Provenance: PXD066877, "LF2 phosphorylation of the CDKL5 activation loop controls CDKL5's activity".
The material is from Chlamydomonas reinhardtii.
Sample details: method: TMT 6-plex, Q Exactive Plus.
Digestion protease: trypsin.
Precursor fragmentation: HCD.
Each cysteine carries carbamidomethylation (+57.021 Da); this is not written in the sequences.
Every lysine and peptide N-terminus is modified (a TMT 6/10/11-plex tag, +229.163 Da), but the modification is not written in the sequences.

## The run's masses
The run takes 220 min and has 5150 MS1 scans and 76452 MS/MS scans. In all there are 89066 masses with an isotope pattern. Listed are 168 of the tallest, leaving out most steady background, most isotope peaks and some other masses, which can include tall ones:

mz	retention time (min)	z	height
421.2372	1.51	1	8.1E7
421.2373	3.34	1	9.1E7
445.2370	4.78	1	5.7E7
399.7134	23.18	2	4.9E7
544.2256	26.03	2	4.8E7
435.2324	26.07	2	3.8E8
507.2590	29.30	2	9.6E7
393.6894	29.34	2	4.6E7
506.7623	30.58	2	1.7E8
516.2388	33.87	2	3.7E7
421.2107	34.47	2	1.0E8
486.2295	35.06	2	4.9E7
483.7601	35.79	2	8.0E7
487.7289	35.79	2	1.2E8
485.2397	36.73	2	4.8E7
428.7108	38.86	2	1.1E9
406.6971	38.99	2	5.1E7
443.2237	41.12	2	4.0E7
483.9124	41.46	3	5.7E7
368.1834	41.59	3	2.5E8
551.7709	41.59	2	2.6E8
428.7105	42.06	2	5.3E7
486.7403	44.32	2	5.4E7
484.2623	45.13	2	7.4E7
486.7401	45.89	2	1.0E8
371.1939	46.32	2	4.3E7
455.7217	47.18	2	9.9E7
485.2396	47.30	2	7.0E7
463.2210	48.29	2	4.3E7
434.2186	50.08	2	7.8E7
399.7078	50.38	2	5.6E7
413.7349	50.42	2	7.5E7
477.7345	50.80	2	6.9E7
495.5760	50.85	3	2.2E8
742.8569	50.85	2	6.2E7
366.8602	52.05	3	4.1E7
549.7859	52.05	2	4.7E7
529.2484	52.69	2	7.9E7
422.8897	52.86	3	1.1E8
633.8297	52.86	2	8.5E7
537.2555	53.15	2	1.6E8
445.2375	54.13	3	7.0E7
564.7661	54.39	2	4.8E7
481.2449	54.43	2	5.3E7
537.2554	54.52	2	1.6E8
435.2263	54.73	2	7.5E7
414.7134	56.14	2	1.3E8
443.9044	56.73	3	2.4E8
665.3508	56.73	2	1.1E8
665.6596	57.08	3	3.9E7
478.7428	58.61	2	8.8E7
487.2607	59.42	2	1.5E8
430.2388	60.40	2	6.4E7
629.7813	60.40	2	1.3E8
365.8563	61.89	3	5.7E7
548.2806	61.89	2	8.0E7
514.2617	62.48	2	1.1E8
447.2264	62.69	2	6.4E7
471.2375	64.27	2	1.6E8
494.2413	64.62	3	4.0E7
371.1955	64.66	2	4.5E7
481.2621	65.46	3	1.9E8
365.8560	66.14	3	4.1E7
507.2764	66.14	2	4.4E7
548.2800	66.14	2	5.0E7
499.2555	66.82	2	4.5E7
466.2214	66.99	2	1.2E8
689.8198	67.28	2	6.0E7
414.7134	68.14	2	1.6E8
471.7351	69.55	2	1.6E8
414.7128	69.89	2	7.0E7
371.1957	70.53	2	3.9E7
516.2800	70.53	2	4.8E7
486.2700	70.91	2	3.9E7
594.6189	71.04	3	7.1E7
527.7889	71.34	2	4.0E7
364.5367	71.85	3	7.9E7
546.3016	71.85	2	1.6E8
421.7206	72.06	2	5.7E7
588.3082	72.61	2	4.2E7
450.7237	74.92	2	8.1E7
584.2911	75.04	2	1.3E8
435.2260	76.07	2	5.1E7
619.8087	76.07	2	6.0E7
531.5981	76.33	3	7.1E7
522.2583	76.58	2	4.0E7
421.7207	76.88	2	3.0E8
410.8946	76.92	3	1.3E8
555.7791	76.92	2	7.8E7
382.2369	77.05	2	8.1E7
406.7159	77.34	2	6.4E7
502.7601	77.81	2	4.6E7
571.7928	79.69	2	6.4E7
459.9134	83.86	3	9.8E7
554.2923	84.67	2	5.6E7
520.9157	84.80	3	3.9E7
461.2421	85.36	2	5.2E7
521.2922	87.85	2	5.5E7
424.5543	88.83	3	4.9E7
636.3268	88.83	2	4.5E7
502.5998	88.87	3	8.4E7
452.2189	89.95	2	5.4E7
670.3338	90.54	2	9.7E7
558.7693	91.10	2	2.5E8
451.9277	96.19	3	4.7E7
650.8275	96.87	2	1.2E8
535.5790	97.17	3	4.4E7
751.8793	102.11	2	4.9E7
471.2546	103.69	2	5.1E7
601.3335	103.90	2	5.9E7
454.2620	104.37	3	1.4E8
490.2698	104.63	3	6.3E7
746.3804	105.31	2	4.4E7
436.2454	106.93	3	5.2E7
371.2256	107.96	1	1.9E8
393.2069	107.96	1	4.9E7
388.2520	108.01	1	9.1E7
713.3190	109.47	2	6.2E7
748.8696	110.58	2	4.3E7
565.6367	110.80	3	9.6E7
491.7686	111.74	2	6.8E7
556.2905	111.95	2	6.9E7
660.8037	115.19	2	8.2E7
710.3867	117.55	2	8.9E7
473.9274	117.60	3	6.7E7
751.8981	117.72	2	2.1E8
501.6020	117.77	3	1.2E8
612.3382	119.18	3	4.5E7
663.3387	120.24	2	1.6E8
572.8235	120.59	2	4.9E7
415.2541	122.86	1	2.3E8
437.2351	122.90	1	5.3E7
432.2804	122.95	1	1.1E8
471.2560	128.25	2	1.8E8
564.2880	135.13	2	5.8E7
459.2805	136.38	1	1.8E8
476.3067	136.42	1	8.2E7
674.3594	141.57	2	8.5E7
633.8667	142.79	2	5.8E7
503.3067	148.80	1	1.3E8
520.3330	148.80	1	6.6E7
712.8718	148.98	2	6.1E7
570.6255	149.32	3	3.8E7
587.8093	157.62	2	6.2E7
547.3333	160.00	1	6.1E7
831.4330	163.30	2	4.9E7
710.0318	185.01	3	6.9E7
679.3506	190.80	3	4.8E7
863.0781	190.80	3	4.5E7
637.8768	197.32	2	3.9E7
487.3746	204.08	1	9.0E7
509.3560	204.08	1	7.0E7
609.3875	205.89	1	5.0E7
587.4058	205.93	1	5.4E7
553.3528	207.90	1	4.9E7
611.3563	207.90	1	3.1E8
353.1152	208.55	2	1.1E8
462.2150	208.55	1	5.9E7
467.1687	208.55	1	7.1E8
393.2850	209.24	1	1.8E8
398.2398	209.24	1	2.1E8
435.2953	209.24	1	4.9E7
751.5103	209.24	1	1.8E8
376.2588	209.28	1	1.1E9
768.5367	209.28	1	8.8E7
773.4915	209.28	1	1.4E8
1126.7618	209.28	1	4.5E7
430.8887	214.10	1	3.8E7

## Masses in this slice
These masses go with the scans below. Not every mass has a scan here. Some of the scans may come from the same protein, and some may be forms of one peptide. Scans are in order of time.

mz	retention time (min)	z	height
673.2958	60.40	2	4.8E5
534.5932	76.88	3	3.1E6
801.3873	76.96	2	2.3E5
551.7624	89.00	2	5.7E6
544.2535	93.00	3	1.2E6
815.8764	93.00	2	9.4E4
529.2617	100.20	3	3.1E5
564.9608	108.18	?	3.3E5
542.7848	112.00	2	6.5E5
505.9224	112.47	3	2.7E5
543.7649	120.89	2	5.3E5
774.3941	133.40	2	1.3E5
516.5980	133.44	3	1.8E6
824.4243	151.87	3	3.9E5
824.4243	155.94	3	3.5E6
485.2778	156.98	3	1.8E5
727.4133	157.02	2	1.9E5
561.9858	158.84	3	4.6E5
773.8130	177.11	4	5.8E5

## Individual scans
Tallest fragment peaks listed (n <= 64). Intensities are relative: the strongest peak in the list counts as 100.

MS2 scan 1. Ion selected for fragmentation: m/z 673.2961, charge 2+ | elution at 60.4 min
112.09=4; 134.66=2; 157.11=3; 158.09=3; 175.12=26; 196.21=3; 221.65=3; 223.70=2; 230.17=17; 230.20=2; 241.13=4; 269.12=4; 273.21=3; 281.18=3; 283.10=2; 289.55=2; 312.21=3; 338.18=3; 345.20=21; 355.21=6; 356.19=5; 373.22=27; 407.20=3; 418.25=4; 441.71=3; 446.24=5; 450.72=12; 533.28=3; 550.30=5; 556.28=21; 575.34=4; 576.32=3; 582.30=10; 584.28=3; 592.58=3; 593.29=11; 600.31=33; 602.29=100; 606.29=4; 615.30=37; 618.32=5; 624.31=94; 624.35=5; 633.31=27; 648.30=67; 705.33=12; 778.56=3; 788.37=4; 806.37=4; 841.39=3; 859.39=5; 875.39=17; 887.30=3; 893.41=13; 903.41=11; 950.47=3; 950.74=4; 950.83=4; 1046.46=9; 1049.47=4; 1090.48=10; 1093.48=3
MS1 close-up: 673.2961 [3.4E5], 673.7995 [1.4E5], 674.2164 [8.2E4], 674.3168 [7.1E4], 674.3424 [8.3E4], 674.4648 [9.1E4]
ID: DTSDGTS[Phospho]PTR
Est. probability: 0.98
Also possible: n/a
Protein: Uncharacterized protein (CHLRE_02g095149v5, A0A2K3E1X6)
Matched peaks: imm R-NH3 (112.09), y1-H2O (157.11), y1-NH3 (158.09), y1 (175.12), tag ion (230.17), b1 (345.20), y3-H2O (355.21), y3-NH3 (356.19), y3 (373.22), a2 (418.25), b2 (446.24), b3 (533.28), y6-H3PO4 (600.31), precursor-H3PO4++ (624.31), b4 (648.30), b5 (705.33), b6 (806.37), b7-H3PO4 (875.39), y9-H3PO4 (903.41)

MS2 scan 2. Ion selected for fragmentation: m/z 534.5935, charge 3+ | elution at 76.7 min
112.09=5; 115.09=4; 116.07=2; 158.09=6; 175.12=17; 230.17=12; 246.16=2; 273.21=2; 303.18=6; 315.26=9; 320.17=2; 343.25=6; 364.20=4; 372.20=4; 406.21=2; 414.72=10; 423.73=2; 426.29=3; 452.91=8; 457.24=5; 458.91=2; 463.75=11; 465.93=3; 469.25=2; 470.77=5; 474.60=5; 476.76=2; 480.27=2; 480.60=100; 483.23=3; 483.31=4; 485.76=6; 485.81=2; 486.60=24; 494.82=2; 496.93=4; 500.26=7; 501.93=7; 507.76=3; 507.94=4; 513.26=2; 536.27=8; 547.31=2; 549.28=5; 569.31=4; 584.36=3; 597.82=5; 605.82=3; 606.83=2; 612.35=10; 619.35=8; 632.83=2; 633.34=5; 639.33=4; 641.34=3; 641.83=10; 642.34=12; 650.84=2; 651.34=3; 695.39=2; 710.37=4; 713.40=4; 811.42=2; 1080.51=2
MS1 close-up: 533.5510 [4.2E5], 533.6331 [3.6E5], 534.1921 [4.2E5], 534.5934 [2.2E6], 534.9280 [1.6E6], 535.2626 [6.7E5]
ID: LM[Oxidation]GETARQS[Phospho]GAR
Est. probability: 0.98
Also possible: n/a
Protein: Uncharacterized protein (CHLRE_02g095149v5, A0A2K3E1X6)
Matched peaks: imm R-NH3 (112.09), y1-NH3 (158.09), y1 (175.12), tag ion (230.17), y2 (246.16), y3 (303.18), a1 (315.26), b1 (343.25), y7-H3PO4++ (364.20), y4-H3PO4 (372.20), y8-H3PO4++ (414.72), b2-CH4SO (426.29), b3-CH4SO (483.31), y5-H3PO4 (500.26), precursor-H3PO4+++ (501.93), y10-H3PO4++ (507.76), precursor-CH4SO+++ (513.26), b3 (547.31), b4-CH4SO (612.35), b5-CH4SO (713.40)

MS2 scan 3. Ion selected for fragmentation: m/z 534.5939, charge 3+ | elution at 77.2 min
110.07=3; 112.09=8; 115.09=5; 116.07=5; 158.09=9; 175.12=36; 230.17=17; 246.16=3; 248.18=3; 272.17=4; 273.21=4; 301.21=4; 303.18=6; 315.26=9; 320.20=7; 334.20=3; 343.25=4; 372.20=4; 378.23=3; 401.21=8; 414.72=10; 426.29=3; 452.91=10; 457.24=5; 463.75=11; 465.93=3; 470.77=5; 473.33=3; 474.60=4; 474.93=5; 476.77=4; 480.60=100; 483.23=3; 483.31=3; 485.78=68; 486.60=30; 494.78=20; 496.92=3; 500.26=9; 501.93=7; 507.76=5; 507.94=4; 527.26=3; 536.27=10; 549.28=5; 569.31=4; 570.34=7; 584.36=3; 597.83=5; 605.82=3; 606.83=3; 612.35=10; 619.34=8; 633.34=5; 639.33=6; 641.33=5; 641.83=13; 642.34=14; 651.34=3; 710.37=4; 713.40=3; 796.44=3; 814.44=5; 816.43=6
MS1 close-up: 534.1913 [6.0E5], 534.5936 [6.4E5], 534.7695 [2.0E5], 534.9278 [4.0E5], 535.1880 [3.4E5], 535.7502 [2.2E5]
Same precursor as scan 2. The peaks in common include scan 2's b1, y1, y2 and y3.
ID: LM[Oxidation]GETARQS[Phospho]GAR
Est. probability: 0.90
Also possible: LM[Oxidation]GET[Phospho]ARQSGAR - 0.10
The fragments leave the site open.
Protein: Uncharacterized protein (CHLRE_02g095149v5, A0A2K3E1X6)
Matched peaks for the leading candidate: imm R-NH3 (112.09), y1-NH3 (158.09), y1 (175.12), tag ion (230.17), y2 (246.16), y3 (303.18), a1 (315.26), b1 (343.25), y4-H3PO4 (372.20), y8-H3PO4++ (414.72), b2-CH4SO (426.29), b3-CH4SO (483.31), y5-H3PO4 (500.26), precursor-H3PO4+++ (501.93), y10-H3PO4++ (507.76), b4-CH4SO (612.35), b5-CH4SO (713.40)

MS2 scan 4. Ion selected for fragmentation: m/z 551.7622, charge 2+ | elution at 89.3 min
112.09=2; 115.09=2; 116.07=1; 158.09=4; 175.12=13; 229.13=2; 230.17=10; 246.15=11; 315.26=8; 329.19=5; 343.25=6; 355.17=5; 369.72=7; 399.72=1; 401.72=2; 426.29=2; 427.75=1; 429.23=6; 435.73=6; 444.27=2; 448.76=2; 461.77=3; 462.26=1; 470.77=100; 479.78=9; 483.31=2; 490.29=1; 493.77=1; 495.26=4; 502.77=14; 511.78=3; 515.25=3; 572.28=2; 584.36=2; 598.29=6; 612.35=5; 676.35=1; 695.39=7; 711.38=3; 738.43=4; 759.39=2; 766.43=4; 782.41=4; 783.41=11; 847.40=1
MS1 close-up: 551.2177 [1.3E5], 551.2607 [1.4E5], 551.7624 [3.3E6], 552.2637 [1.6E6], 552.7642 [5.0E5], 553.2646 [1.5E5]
Compared with scan 2, this peptide measures about 499.25 Da lighter. Shared peaks include scan 2's b1, y1 and y2.
ID: LM[Oxidation]GET[Phospho]AR
Est. probability: 0.99
Also possible: n/a
Protein: Uncharacterized protein (CHLRE_02g095149v5, A0A2K3E1X6)
Matched peaks: imm R-NH3 (112.09), y1-NH3 (158.09), y1 (175.12), y2-NH3 (229.13), tag ion (230.17), y2 (246.15), a1 (315.26), y3-H3PO4 (329.19), b1 (343.25), b2-CH4SO (426.29), b3-CH4SO (483.31), b2 (490.29), precursor-H3PO4++ (502.77), y5-H3PO4 (515.25), b4-CH4SO (612.35), b4 (676.35), b5-H3PO4 (759.39)

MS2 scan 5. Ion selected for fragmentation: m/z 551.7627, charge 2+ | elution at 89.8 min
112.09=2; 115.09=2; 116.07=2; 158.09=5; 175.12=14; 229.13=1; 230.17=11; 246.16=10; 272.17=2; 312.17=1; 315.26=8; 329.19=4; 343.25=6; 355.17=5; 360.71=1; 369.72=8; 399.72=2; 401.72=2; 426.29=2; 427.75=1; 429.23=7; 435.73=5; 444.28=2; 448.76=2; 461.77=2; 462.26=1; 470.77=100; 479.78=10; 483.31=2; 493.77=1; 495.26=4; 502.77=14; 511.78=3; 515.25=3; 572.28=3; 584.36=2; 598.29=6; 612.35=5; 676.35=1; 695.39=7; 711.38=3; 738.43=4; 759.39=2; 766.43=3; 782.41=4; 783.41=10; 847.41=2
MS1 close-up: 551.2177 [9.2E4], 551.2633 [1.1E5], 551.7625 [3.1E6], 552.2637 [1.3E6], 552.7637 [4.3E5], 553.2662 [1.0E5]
The same precursor as scan 4. Recurring here: scan 4's b1, b4, y1 and y2.
ID: LM[Oxidation]GET[Phospho]AR
Est. probability: 0.99
Also possible: n/a
Protein: Uncharacterized protein (CHLRE_02g095149v5, A0A2K3E1X6)
Matched peaks: imm R-NH3 (112.09), y1-NH3 (158.09), y1 (175.12), y2-NH3 (229.13), tag ion (230.17), y2 (246.16), a1 (315.26), y3-H3PO4 (329.19), b1 (343.25), b2-CH4SO (426.29), b3-CH4SO (483.31), precursor-H3PO4++ (502.77), y5-H3PO4 (515.25), b4-CH4SO (612.35), b4 (676.35), b5-H3PO4 (759.39)

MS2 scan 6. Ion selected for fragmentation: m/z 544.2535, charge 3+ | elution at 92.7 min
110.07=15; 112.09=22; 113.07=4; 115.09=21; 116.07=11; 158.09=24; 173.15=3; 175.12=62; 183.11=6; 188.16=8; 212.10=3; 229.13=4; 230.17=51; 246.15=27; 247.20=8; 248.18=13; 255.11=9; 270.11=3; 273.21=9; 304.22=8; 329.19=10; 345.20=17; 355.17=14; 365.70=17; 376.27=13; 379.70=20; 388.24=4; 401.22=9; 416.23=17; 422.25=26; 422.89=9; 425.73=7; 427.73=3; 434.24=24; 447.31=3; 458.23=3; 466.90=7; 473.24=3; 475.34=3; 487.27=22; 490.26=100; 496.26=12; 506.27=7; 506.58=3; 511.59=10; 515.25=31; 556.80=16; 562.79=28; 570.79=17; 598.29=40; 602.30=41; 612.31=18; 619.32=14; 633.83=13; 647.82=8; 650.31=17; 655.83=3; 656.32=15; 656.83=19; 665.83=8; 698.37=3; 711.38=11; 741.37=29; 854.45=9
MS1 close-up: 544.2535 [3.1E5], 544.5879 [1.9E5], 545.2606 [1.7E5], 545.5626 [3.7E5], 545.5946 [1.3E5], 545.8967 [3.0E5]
ID: DAADRLM[Oxidation]GET[Phospho]AR
Est. probability: 0.99
Also possible: n/a
Protein: Uncharacterized protein (CHLRE_02g095149v5, A0A2K3E1X6)
Matched peaks: imm R-NH3 (112.09), y1-NH3 (158.09), y1 (175.12), y2-NH3 (229.13), tag ion (230.17), y2 (246.15), y3-H3PO4 (329.19), b1 (345.20), b5++ (379.70), a2 (388.24), b2 (416.23), b6-NH3++ (427.73), y4-H3PO4 (458.23), b3 (487.27), precursor-H3PO4+++ (511.59), y5-H3PO4 (515.25), b4 (602.30), b5-NH3 (741.37), b6-NH3 (854.45)

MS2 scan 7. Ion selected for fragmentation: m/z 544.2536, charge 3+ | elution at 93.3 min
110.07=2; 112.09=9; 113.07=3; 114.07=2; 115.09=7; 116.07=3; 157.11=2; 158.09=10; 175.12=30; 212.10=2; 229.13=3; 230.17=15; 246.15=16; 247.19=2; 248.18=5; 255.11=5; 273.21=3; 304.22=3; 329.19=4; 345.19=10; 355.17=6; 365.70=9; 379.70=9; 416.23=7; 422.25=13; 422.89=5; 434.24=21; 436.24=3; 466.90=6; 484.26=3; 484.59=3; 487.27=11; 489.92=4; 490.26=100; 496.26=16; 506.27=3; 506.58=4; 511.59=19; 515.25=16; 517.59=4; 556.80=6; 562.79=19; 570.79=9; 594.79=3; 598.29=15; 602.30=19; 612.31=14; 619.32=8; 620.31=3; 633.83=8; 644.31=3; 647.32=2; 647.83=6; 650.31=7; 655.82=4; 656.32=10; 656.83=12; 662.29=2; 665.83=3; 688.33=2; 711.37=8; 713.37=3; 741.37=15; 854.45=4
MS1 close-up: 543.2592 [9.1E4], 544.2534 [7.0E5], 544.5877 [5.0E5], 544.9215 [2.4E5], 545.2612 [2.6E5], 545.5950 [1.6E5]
The same precursor as scan 6. The peaks in common include scan 6's b1, b2, b3, b4, b5++, y1 and y2.
ID: DAADRLM[Oxidation]GET[Phospho]AR
Est. probability: 0.99
Also possible: n/a
Protein: Uncharacterized protein (CHLRE_02g095149v5, A0A2K3E1X6)
Matched peaks: imm R-NH3 (112.09), y1-H2O (157.11), y1-NH3 (158.09), y1 (175.12), y2-NH3 (229.13), tag ion (230.17), y2 (246.15), y3-H3PO4 (329.19), b1 (345.19), b5++ (379.70), b2 (416.23), b6++ (436.24), b3 (487.27), precursor-H3PO4+++ (511.59), y5-H3PO4 (515.25), y11-H3PO4++ (594.79), b4 (602.30), b10-H3PO4++ (644.31), y6-H3PO4 (662.29), b5-NH3 (741.37), b6-NH3 (854.45)

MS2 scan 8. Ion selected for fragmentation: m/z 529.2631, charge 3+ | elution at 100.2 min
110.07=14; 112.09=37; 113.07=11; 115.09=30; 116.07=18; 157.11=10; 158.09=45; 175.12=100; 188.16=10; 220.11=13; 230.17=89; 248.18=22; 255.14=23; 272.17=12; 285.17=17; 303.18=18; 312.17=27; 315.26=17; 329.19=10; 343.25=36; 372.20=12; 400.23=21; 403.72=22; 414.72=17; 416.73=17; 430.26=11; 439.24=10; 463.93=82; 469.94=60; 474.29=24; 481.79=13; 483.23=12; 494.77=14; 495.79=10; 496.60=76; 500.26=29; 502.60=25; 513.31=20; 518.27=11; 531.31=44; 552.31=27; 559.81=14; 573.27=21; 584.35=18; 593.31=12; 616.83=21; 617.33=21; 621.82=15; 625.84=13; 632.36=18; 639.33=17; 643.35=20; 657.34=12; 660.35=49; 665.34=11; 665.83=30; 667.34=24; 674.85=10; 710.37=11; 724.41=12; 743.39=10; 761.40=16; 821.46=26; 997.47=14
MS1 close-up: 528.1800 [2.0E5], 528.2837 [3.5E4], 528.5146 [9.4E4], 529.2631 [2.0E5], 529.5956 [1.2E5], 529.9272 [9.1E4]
Against scan 2, this peptide measures about 15.99 Da lighter. The peaks in common include scan 2's b1, y1 and y3. Moved by the same mass: that scan's b3 to 531.31.
ID: LMGETARQS[Phospho]GAR
Est. probability: 0.99
Also possible: n/a
Protein: Uncharacterized protein (CHLRE_02g095149v5, A0A2K3E1X6)
Matched peaks: imm R-NH3 (112.09), y1-H2O (157.11), y1-NH3 (158.09), y1 (175.12), tag ion (230.17), y3 (303.18), a1 (315.26), int. TAR (329.19), b1 (343.25), y4-H3PO4 (372.20), y8-H3PO4++ (414.72), b2 (474.29), b7++ (494.77), precursor-H3PO4+++ (496.60), y5-H3PO4 (500.26), b3 (531.31), y11-H3PO4++ (573.27), b9-H3PO4++ (593.31), b10-H3PO4++ (621.82), a4 (632.36), b11-H3PO4++ (657.34), b4 (660.35), b5-H2O (743.39), b5 (761.40)

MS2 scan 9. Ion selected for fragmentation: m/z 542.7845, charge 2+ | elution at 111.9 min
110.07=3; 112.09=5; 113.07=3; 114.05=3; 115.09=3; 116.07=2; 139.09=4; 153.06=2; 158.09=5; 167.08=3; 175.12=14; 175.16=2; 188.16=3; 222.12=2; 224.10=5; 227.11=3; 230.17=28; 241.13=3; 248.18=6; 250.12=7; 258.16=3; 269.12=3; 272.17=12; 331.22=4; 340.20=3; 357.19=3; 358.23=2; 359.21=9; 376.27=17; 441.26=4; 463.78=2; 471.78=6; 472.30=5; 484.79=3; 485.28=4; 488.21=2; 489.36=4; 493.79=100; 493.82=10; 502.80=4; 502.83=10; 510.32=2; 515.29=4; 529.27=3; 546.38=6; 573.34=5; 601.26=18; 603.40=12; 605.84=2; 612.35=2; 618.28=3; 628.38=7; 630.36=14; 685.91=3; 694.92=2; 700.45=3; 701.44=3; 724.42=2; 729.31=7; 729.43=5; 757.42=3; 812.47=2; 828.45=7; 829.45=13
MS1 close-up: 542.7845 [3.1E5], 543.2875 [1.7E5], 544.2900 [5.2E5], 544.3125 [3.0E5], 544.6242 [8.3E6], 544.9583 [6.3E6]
ID: ELTGVT[Phospho]R
Est. probability: 0.99
Also possible: n/a
Protein: Uncharacterized protein (CHLRE_02g095149v5, A0A2K3E1X6)
Matched peaks: imm R-NH3 (112.09), y1-NH3 (158.09), y1 (175.12), tag ion (230.17), y2-H3PO4 (258.16), a1 (331.22), b1 (359.21), b2 (472.30), precursor-H3PO4++ (493.79), y5-H3PO4 (515.29), b3 (573.34), b4-H2O (612.35), y6-H3PO4 (628.38), b4 (630.36), a5 (701.44), b5 (729.43), b6-H3PO4 (812.47)

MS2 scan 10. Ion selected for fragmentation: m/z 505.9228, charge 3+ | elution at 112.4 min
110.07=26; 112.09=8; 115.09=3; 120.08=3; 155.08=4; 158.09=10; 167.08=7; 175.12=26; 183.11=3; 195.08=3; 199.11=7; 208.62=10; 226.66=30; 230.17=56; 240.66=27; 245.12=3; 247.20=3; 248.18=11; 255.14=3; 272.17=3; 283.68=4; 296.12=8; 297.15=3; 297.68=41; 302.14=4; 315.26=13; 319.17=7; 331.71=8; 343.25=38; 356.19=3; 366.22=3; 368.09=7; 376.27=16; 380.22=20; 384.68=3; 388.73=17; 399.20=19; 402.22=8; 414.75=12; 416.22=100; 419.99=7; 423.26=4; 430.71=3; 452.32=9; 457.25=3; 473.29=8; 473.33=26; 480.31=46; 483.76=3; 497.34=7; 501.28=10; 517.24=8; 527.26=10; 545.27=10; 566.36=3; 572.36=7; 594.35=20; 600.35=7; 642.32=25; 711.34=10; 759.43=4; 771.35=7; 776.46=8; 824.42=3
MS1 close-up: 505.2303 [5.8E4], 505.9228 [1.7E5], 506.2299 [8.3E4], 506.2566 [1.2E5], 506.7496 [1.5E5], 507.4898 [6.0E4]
ID: LHNLS[Phospho]PEPGSR
Est. probability: 0.99
Also possible: n/a
Protein: Large ribosomal subunit protein uL15/eL18 domain-containing protein (CHLRE_14g612450v5, A0A2K3CXF2)
Matched peaks: imm H (110.07), imm R-NH3 (112.09), int. PG (155.08), y1-NH3 (158.09), y1 (175.12), y4++ (208.62), tag ion (230.17), b2++ (240.66), y2-NH3 (245.12), b3++ (297.68), y3-NH3 (302.14), a1 (315.26), y3 (319.17), b1 (343.25), b5-H3PO4++ (388.73), y4-NH3 (399.20), y4 (416.22), a2 (452.32), b2 (480.31), y5-H2O (527.26), y5 (545.27), a3 (566.36), b3 (594.35), y6 (642.32), y7-H3PO4 (711.34), b5-H3PO4 (776.46), y8-H3PO4 (824.42)

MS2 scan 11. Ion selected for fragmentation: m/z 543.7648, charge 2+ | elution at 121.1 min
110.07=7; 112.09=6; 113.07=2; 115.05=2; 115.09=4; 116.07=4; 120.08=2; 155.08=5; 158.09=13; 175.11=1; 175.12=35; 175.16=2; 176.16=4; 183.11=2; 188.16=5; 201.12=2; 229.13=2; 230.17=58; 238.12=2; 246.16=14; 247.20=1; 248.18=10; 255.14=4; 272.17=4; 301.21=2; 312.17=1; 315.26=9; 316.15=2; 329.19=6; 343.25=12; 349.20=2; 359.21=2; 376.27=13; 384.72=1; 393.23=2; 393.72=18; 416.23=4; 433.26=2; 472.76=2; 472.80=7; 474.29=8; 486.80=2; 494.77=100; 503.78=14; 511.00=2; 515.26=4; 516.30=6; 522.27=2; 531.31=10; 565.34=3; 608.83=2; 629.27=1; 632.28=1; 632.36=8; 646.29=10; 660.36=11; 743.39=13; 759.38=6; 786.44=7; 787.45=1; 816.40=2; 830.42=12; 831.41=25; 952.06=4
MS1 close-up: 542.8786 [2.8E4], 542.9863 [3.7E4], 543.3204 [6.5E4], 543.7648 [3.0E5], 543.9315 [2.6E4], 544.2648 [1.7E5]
Relative to scan 4, this peptide measures about 15.99 Da lighter. Shared peaks include that scan's b1, y1 and y2. Shifted by that mass: that scan's b2 to 474.29, b4 to 660.36.
ID: LMGET[Phospho]AR
Est. probability: 0.99
Also possible: n/a
Protein: Uncharacterized protein (CHLRE_02g095149v5, A0A2K3E1X6)
Matched peaks: imm R-NH3 (112.09), y1-NH3 (158.09), y1 (175.12), y2-NH3 (229.13), tag ion (230.17), y2 (246.16), a1 (315.26), y3-H3PO4 (329.19), b1 (343.25), b2 (474.29), precursor-H3PO4++ (494.77), y5-H3PO4 (515.26), b3 (531.31), a4 (632.36), y6-H3PO4 (646.29), b4 (660.36), b5-H3PO4 (743.39)

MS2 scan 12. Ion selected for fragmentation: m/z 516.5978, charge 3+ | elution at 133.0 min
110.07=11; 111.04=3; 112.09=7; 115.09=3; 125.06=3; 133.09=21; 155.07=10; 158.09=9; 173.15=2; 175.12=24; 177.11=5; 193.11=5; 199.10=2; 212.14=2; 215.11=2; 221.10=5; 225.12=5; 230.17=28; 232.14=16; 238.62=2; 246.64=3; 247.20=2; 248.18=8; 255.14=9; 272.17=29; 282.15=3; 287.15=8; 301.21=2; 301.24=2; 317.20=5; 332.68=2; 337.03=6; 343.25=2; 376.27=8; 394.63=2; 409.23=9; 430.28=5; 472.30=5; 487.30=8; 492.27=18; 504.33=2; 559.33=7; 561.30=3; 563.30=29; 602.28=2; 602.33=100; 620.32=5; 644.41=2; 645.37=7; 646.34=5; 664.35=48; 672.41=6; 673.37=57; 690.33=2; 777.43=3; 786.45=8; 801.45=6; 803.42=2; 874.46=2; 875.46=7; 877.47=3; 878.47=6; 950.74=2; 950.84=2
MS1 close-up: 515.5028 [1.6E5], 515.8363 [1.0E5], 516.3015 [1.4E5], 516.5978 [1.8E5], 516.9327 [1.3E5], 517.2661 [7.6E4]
ID: SLGDALTAT[Phospho]HPR
Est. probability: 0.99
Also possible: n/a
Protein: Uncharacterized protein (CHLRE_02g095149v5, A0A2K3E1X6)
Matched peaks: imm H (110.07), imm R-NH3 (112.09), y1-NH3 (158.09), y1 (175.12), tag ion (230.17), y4-H3PO4++ (246.64), y2-NH3 (255.14), y2 (272.17), y5-H3PO4++ (282.15), b1 (317.20), y6-H3PO4++ (332.68), y3 (409.23), b2 (430.28), b3 (487.30), y4-H3PO4 (492.27), y5-H3PO4 (563.30), b4 (602.33), a5 (645.37), y6-H3PO4 (664.35), b5 (673.37), y7-H3PO4 (777.43), b6 (786.45)

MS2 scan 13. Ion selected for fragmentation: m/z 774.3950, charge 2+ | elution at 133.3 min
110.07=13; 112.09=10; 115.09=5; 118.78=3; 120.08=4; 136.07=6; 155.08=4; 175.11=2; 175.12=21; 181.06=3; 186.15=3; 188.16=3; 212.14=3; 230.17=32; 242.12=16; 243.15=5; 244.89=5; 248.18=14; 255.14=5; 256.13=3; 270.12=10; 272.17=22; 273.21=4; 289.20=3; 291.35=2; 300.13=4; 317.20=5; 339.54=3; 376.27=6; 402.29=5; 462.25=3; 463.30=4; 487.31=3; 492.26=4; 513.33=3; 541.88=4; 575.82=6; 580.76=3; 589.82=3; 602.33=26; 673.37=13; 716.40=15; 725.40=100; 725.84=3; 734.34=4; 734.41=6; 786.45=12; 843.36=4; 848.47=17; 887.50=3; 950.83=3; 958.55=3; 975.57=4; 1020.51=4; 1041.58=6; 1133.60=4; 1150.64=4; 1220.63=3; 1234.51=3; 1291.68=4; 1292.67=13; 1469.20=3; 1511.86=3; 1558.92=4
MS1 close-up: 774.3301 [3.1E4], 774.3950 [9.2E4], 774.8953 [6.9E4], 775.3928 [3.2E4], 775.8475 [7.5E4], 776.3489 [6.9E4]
Same neutral mass as scan 12, in a different charge state and at about the same time. The peaks in common include that scan's b1, b3, b4, b5, b6, y1 and y2.
ID: SLGDALTAT[Phospho]HPR
Est. probability: 0.99
Also possible: n/a
Protein: Uncharacterized protein (CHLRE_02g095149v5, A0A2K3E1X6)
Matched peaks: imm H (110.07), imm R-NH3 (112.09), y1 (175.12), tag ion (230.17), y2-NH3 (255.14), y2 (272.17), a1 (289.20), b1 (317.20), a2 (402.29), b3 (487.31), y4-H3PO4 (492.26), b10-H3PO4++ (589.82), b4 (602.33), b5 (673.37), precursor-H3PO4++ (725.40), b6 (786.45), y8-H3PO4 (848.47), b7 (887.50), b8 (958.55), y10-H3PO4 (1020.51), b9-H3PO4 (1041.58), y11-H3PO4 (1133.60)

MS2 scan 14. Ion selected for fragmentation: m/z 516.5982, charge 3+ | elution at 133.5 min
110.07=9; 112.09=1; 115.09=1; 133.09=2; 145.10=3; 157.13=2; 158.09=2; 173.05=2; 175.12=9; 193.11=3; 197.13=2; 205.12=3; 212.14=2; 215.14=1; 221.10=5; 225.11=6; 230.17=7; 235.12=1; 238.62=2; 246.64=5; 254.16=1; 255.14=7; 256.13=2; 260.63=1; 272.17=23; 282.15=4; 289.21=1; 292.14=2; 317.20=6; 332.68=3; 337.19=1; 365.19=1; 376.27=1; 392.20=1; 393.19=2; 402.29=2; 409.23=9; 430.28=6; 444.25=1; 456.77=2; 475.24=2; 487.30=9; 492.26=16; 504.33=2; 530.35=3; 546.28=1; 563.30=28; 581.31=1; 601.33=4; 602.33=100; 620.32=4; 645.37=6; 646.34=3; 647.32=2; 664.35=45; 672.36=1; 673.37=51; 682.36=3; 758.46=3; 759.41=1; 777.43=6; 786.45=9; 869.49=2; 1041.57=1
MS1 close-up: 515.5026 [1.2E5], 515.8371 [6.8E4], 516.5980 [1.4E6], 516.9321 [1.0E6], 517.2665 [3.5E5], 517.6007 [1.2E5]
The same precursor as scan 12. Recurring here: scan 12's b2, b3, b4, b5, b6, y1, y2 and y3.
ID: SLGDALTAT[Phospho]HPR
Est. probability: 0.99
Also possible: n/a
Protein: Uncharacterized protein (CHLRE_02g095149v5, A0A2K3E1X6)
Matched peaks: imm H (110.07), imm R-NH3 (112.09), y1-NH3 (158.09), int. GD (173.05), y1 (175.12), int. LT-H2O (197.13), y3++ (205.12), int. LT (215.14), tag ion (230.17), int. HP (235.12), y4-H3PO4++ (246.64), y2-H2O (254.16), y2-NH3 (255.14), y2 (272.17), y5-H3PO4++ (282.15), a1 (289.21), b1 (317.20), y6-H3PO4++ (332.68), y3-NH3 (392.20), a2 (402.29), y3 (409.23), b2 (430.28), b3 (487.30), y4-H3PO4 (492.26), y5-H3PO4 (563.30), b4 (602.33), a5 (645.37), y6-H3PO4 (664.35), b5 (673.37), a6 (758.46), y7-H3PO4 (777.43), b6 (786.45), b7-H2O (869.49), b9-H3PO4 (1041.57)

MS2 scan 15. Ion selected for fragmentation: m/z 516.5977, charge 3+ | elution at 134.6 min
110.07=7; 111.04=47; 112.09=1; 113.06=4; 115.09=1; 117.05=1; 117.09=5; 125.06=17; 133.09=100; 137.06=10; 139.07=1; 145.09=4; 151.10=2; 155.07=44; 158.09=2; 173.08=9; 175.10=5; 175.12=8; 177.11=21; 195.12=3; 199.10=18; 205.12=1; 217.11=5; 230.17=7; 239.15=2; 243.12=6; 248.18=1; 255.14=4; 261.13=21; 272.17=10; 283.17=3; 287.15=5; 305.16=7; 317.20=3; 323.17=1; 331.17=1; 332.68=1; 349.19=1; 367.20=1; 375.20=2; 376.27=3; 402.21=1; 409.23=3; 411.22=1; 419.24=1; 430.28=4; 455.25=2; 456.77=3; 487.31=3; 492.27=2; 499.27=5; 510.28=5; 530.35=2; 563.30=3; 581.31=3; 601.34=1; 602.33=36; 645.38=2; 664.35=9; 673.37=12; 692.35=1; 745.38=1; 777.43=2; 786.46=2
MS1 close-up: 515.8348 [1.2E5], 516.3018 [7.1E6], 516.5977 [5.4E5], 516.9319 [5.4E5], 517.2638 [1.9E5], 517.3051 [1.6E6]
Same precursor as scan 12, but 2 min later. A modification may sit on another residue here, which would move the fragments between the two sites. Recurring here: scan 12's b2, b3, b4, b5, b6, y1, y2 and y3.
ID: SLGDALT[Phospho]ATHPR
Est. probability: 0.98
Also possible: n/a
Protein: Uncharacterized protein (CHLRE_02g095149v5, A0A2K3E1X6)
Matched peaks: imm H (110.07), imm R-NH3 (112.09), y1-NH3 (158.09), y1 (175.12), y3++ (205.12), tag ion (230.17), y2-NH3 (255.14), y2 (272.17), b1 (317.20), y6-H3PO4++ (332.68), y3 (409.23), b2 (430.28), b3 (487.31), y4-H2O (492.27), y4 (510.28), y5-H2O (563.30), y5 (581.31), b4 (602.33), a5 (645.38), y6-H3PO4 (664.35), b5 (673.37), y7-H3PO4 (777.43), b6 (786.46)

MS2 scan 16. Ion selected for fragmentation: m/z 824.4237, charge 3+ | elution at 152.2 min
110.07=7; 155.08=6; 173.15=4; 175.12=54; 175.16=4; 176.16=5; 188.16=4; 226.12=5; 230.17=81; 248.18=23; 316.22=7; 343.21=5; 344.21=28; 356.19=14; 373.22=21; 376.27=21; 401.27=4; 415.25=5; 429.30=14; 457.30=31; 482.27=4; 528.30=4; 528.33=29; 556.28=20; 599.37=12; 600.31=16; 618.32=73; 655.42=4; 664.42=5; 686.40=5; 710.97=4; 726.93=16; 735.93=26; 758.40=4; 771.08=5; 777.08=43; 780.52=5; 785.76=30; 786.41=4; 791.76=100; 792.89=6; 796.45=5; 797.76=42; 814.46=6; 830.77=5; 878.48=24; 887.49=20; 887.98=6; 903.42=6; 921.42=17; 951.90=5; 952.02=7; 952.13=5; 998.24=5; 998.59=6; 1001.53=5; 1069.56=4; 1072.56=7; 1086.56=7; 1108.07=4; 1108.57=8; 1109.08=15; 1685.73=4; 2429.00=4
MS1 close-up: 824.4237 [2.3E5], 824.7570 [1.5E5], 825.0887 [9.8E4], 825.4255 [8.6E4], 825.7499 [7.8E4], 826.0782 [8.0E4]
ID: NLAASQALKDTS[Phospho]DGTSPTR
Est. probability: 0.60
Also possible: NLAASQALKDT[Phospho]SDGTSPTR - 0.30
The fragments leave the site open.
Protein: Uncharacterized protein (CHLRE_02g095149v5, A0A2K3E1X6)
Matched peaks for the leading candidate: y1 (175.12), tag ion (230.17), a1 (316.22), b1 (344.21), y3-NH3 (356.19), y3 (373.22), a2 (429.30), b2 (457.30), b3 (528.33), b4 (599.37), y6-H2O (600.31), y6 (618.32), b5 (686.40), b10-H2O++ (726.93), b10++ (735.93), precursor-H3PO4+++ (791.76), b6-H2O (796.45), b6 (814.46), b13-H3PO4++ (878.48), y9-H3PO4 (903.42), b8 (998.59)

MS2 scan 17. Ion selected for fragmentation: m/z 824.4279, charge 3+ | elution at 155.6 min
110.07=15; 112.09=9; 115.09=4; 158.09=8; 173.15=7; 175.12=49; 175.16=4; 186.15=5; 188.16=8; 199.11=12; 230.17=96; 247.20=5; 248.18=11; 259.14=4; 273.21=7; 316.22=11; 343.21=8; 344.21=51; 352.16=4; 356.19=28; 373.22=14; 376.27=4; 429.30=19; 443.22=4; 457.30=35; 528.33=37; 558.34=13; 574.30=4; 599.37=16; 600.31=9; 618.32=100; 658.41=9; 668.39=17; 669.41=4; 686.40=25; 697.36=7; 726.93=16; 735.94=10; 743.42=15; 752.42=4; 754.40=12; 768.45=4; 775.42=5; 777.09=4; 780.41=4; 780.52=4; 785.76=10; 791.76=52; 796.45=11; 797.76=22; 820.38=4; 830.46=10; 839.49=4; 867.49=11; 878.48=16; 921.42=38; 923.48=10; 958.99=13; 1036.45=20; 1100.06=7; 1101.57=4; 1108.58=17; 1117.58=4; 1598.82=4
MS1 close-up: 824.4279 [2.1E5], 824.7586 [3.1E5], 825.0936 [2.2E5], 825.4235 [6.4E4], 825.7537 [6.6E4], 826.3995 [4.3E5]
ID: NLAAS[Phospho]QALKDTSDGTSPTR
Est. probability: 0.90
Also possible: n/a
Protein: Uncharacterized protein (CHLRE_02g095149v5, A0A2K3E1X6)
Matched peaks: imm R-NH3 (112.09), y1-NH3 (158.09), y1 (175.12), int. PT (199.11), tag ion (230.17), y2-NH3 (259.14), a1 (316.22), b1 (344.21), y3-NH3 (356.19), y3 (373.22), a2 (429.30), y4-NH3 (443.22), b2 (457.30), b3 (528.33), b4 (599.37), y6-H2O (600.31), y6 (618.32), b5-H3PO4 (668.39), b9-H3PO4++ (669.41), y11++ (697.36), b10-H3PO4++ (726.93), y13-H2O++ (780.41), precursor-H3PO4+++ (791.76), b6-H3PO4 (796.45), y8 (820.38), b7-H3PO4 (867.49), b13-H3PO4++ (878.48), y9 (921.42), y16-H3PO4++ (923.48), y17-H3PO4++ (958.99), y10 (1036.45)

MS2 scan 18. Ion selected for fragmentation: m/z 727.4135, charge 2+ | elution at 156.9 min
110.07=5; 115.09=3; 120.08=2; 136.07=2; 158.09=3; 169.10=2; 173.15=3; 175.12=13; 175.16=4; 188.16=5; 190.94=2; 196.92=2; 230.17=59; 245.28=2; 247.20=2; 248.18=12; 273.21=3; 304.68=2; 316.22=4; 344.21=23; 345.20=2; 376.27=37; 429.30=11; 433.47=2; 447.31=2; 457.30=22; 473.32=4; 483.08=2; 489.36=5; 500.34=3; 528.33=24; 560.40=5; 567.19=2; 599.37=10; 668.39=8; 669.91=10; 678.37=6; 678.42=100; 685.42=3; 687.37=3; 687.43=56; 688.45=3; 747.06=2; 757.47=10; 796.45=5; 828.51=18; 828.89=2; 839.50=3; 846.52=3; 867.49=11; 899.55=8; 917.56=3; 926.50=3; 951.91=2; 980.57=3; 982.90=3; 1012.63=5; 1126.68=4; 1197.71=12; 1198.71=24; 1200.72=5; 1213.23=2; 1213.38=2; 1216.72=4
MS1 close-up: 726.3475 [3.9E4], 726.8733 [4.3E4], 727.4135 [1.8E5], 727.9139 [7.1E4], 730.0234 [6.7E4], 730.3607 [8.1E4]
Compared with scan 17, this peptide measures about 1017.45 Da lighter. Recurring here: scan 17's b1, b2, b3 and b4.
ID: NLAAS[Phospho]QALK
Est. probability: 0.99
Also possible: n/a
Protein: Uncharacterized protein (CHLRE_02g095149v5, A0A2K3E1X6)
Matched peaks: tag ion (230.17), a1 (316.22), b1 (344.21), y1 (376.27), a2 (429.30), b2 (457.30), y2 (489.36), a3 (500.34), b3 (528.33), y3 (560.40), b4 (599.37), b5-H3PO4 (668.39), precursor-H3PO4++ (678.42), y4 (688.45), y5-H3PO4 (757.47), b6-H3PO4 (796.45), y6-H3PO4 (828.51), b7-H3PO4 (867.49), y7-H3PO4 (899.55), b8-H3PO4 (980.57), y8-H3PO4 (1012.63)

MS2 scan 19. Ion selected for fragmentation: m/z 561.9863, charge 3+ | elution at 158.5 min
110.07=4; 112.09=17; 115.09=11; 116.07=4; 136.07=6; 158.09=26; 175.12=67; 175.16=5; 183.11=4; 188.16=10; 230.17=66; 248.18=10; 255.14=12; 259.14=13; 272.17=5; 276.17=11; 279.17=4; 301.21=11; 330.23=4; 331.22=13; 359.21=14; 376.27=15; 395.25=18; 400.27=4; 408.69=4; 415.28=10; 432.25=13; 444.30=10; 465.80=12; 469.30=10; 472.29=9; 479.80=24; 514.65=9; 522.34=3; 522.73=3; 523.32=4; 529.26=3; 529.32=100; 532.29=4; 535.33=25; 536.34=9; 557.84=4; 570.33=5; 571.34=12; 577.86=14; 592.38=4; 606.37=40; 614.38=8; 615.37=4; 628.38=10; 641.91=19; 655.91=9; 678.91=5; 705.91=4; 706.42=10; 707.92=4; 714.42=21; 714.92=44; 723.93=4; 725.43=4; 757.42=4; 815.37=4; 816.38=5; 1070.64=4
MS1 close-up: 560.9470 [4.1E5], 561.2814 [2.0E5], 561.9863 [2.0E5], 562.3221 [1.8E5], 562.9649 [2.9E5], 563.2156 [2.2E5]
Compared with scan 9, the neutral mass is about 599.38 Da heavier. Recurring here: that scan's b1, b2 and y1.
ID: ELKELT[Phospho]GVTR
Est. probability: 0.99
Also possible: n/a
Protein: Uncharacterized protein (CHLRE_02g095149v5, A0A2K3E1X6)
Matched peaks: imm R-NH3 (112.09), y1-NH3 (158.09), y1 (175.12), tag ion (230.17), y2-NH3 (259.14), y2 (276.17), a1 (331.22), b1 (359.21), b3++ (415.28), y4 (432.25), a2 (444.30), b2 (472.29), b4++ (479.80), precursor-H3PO4+++ (529.32), b5++ (536.34), y8-H3PO4++ (557.84), b6-H3PO4++ (577.86), b7-H3PO4++ (606.37), y9-H3PO4++ (614.38), y6-H3PO4 (628.38), b8-H3PO4++ (655.91), y7-H3PO4 (757.42)

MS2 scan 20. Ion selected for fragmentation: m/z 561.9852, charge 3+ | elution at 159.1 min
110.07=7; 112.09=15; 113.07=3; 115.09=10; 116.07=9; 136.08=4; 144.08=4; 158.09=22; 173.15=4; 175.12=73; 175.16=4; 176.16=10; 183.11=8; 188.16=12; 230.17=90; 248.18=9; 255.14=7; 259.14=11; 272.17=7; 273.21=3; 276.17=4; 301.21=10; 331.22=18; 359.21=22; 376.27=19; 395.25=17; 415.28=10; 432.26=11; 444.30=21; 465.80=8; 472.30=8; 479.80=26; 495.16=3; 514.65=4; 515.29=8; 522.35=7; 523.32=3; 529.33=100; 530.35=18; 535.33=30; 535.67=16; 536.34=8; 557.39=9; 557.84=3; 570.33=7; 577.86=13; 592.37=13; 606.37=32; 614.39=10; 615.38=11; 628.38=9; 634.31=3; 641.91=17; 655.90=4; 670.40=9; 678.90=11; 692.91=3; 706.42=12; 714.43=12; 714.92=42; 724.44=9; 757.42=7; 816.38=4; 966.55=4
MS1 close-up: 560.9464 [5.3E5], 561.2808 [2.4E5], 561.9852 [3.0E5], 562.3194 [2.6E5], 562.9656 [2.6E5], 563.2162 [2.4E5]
The same precursor as scan 19. Shared peaks include scan 19's b1, b2, b3++, b4++, b5++, y1, y2 and y4.
ID: ELKELT[Phospho]GVTR
Est. probability: 0.80
Also possible: n/a
Protein: Uncharacterized protein (CHLRE_02g095149v5, A0A2K3E1X6), if the peptide is right
Matched peaks: imm R-NH3 (112.09), y1-NH3 (158.09), y1 (175.12), tag ion (230.17), y2-NH3 (259.14), y2 (276.17), a1 (331.22), b1 (359.21), b3++ (415.28), y4 (432.26), a2 (444.30), b2 (472.30), b4++ (479.80), y5-H3PO4 (515.29), precursor-H3PO4+++ (529.33), b5++ (536.34), y8-H3PO4++ (557.84), b6-H3PO4++ (577.86), b7-H3PO4++ (606.37), y9-H3PO4++ (614.39), y6-H3PO4 (628.38), b8-H3PO4++ (655.90), y7-H3PO4 (757.42)

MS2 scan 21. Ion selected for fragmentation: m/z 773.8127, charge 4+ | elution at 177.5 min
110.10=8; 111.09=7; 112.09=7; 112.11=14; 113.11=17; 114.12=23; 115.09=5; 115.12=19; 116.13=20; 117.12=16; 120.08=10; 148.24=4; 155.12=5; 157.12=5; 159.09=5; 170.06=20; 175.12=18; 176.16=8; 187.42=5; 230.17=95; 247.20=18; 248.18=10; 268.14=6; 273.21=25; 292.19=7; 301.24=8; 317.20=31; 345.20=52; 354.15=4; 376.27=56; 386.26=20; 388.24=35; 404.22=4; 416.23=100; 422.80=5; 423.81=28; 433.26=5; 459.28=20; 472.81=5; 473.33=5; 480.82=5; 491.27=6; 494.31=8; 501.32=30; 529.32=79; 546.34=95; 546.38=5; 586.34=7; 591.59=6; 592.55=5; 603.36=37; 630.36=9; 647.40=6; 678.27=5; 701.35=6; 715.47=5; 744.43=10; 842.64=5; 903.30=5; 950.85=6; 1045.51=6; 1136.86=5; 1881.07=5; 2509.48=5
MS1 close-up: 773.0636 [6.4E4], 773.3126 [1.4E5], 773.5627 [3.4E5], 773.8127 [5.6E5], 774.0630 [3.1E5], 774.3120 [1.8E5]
ID: unidentified

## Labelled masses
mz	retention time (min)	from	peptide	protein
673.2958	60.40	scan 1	DTSDGTS[Phospho]PTR	Uncharacterized protein (A0A2K3E1X6)
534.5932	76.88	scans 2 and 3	LM[Oxidation]GETARQS[Phospho]GAR	Uncharacterized protein (A0A2K3E1X6)
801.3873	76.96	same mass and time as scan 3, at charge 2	LM[Oxidation]GETARQS[Phospho]GAR (site uncertain)	Uncharacterized protein (A0A2K3E1X6)
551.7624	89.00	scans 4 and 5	LM[Oxidation]GET[Phospho]AR	Uncharacterized protein (A0A2K3E1X6)
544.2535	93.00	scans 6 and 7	DAADRLM[Oxidation]GET[Phospho]AR	Uncharacterized protein (A0A2K3E1X6)
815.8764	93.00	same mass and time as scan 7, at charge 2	DAADRLM[Oxidation]GET[Phospho]AR	Uncharacterized protein (A0A2K3E1X6)
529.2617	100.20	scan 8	LMGETARQS[Phospho]GAR	Uncharacterized protein (A0A2K3E1X6)
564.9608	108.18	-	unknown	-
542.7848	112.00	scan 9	ELTGVT[Phospho]R	Uncharacterized protein (A0A2K3E1X6)
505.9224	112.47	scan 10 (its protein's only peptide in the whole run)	LHNLS[Phospho]PEPGSR	Large ribosomal subunit protein uL15/eL18 domain-containing protein (A0A2K3CXF2) (rests on one peptide)
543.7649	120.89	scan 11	LMGET[Phospho]AR	Uncharacterized protein (A0A2K3E1X6)
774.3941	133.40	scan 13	SLGDALTAT[Phospho]HPR	Uncharacterized protein (A0A2K3E1X6)
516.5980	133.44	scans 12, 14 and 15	SLGDALTAT[Phospho]HPR	Uncharacterized protein (A0A2K3E1X6)
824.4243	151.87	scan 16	NLAASQALKDTS[Phospho]DGTSPTR (site uncertain)	Uncharacterized protein (A0A2K3E1X6)
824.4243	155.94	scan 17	NLAAS[Phospho]QALKDTSDGTSPTR	Uncharacterized protein (A0A2K3E1X6)
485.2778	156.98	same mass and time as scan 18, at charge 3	NLAAS[Phospho]QALK	Uncharacterized protein (A0A2K3E1X6)
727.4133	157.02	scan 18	NLAAS[Phospho]QALK	Uncharacterized protein (A0A2K3E1X6)
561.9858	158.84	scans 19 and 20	ELKELT[Phospho]GVTR	Uncharacterized protein (A0A2K3E1X6)
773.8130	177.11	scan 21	unknown	-

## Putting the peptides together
- Scans 1, 2, 3, 4, 5, 6, 7, 8, 9, 11, 12, 13, 14, 15, 16, 17, 18 and 19: 9 peptides of Uncharacterized protein (CHLRE_02g095149v5, A0A2K3E1X6). These scans cover residues 29-69 and 192-208 of its 268 residues. Scan 20 may belong here too.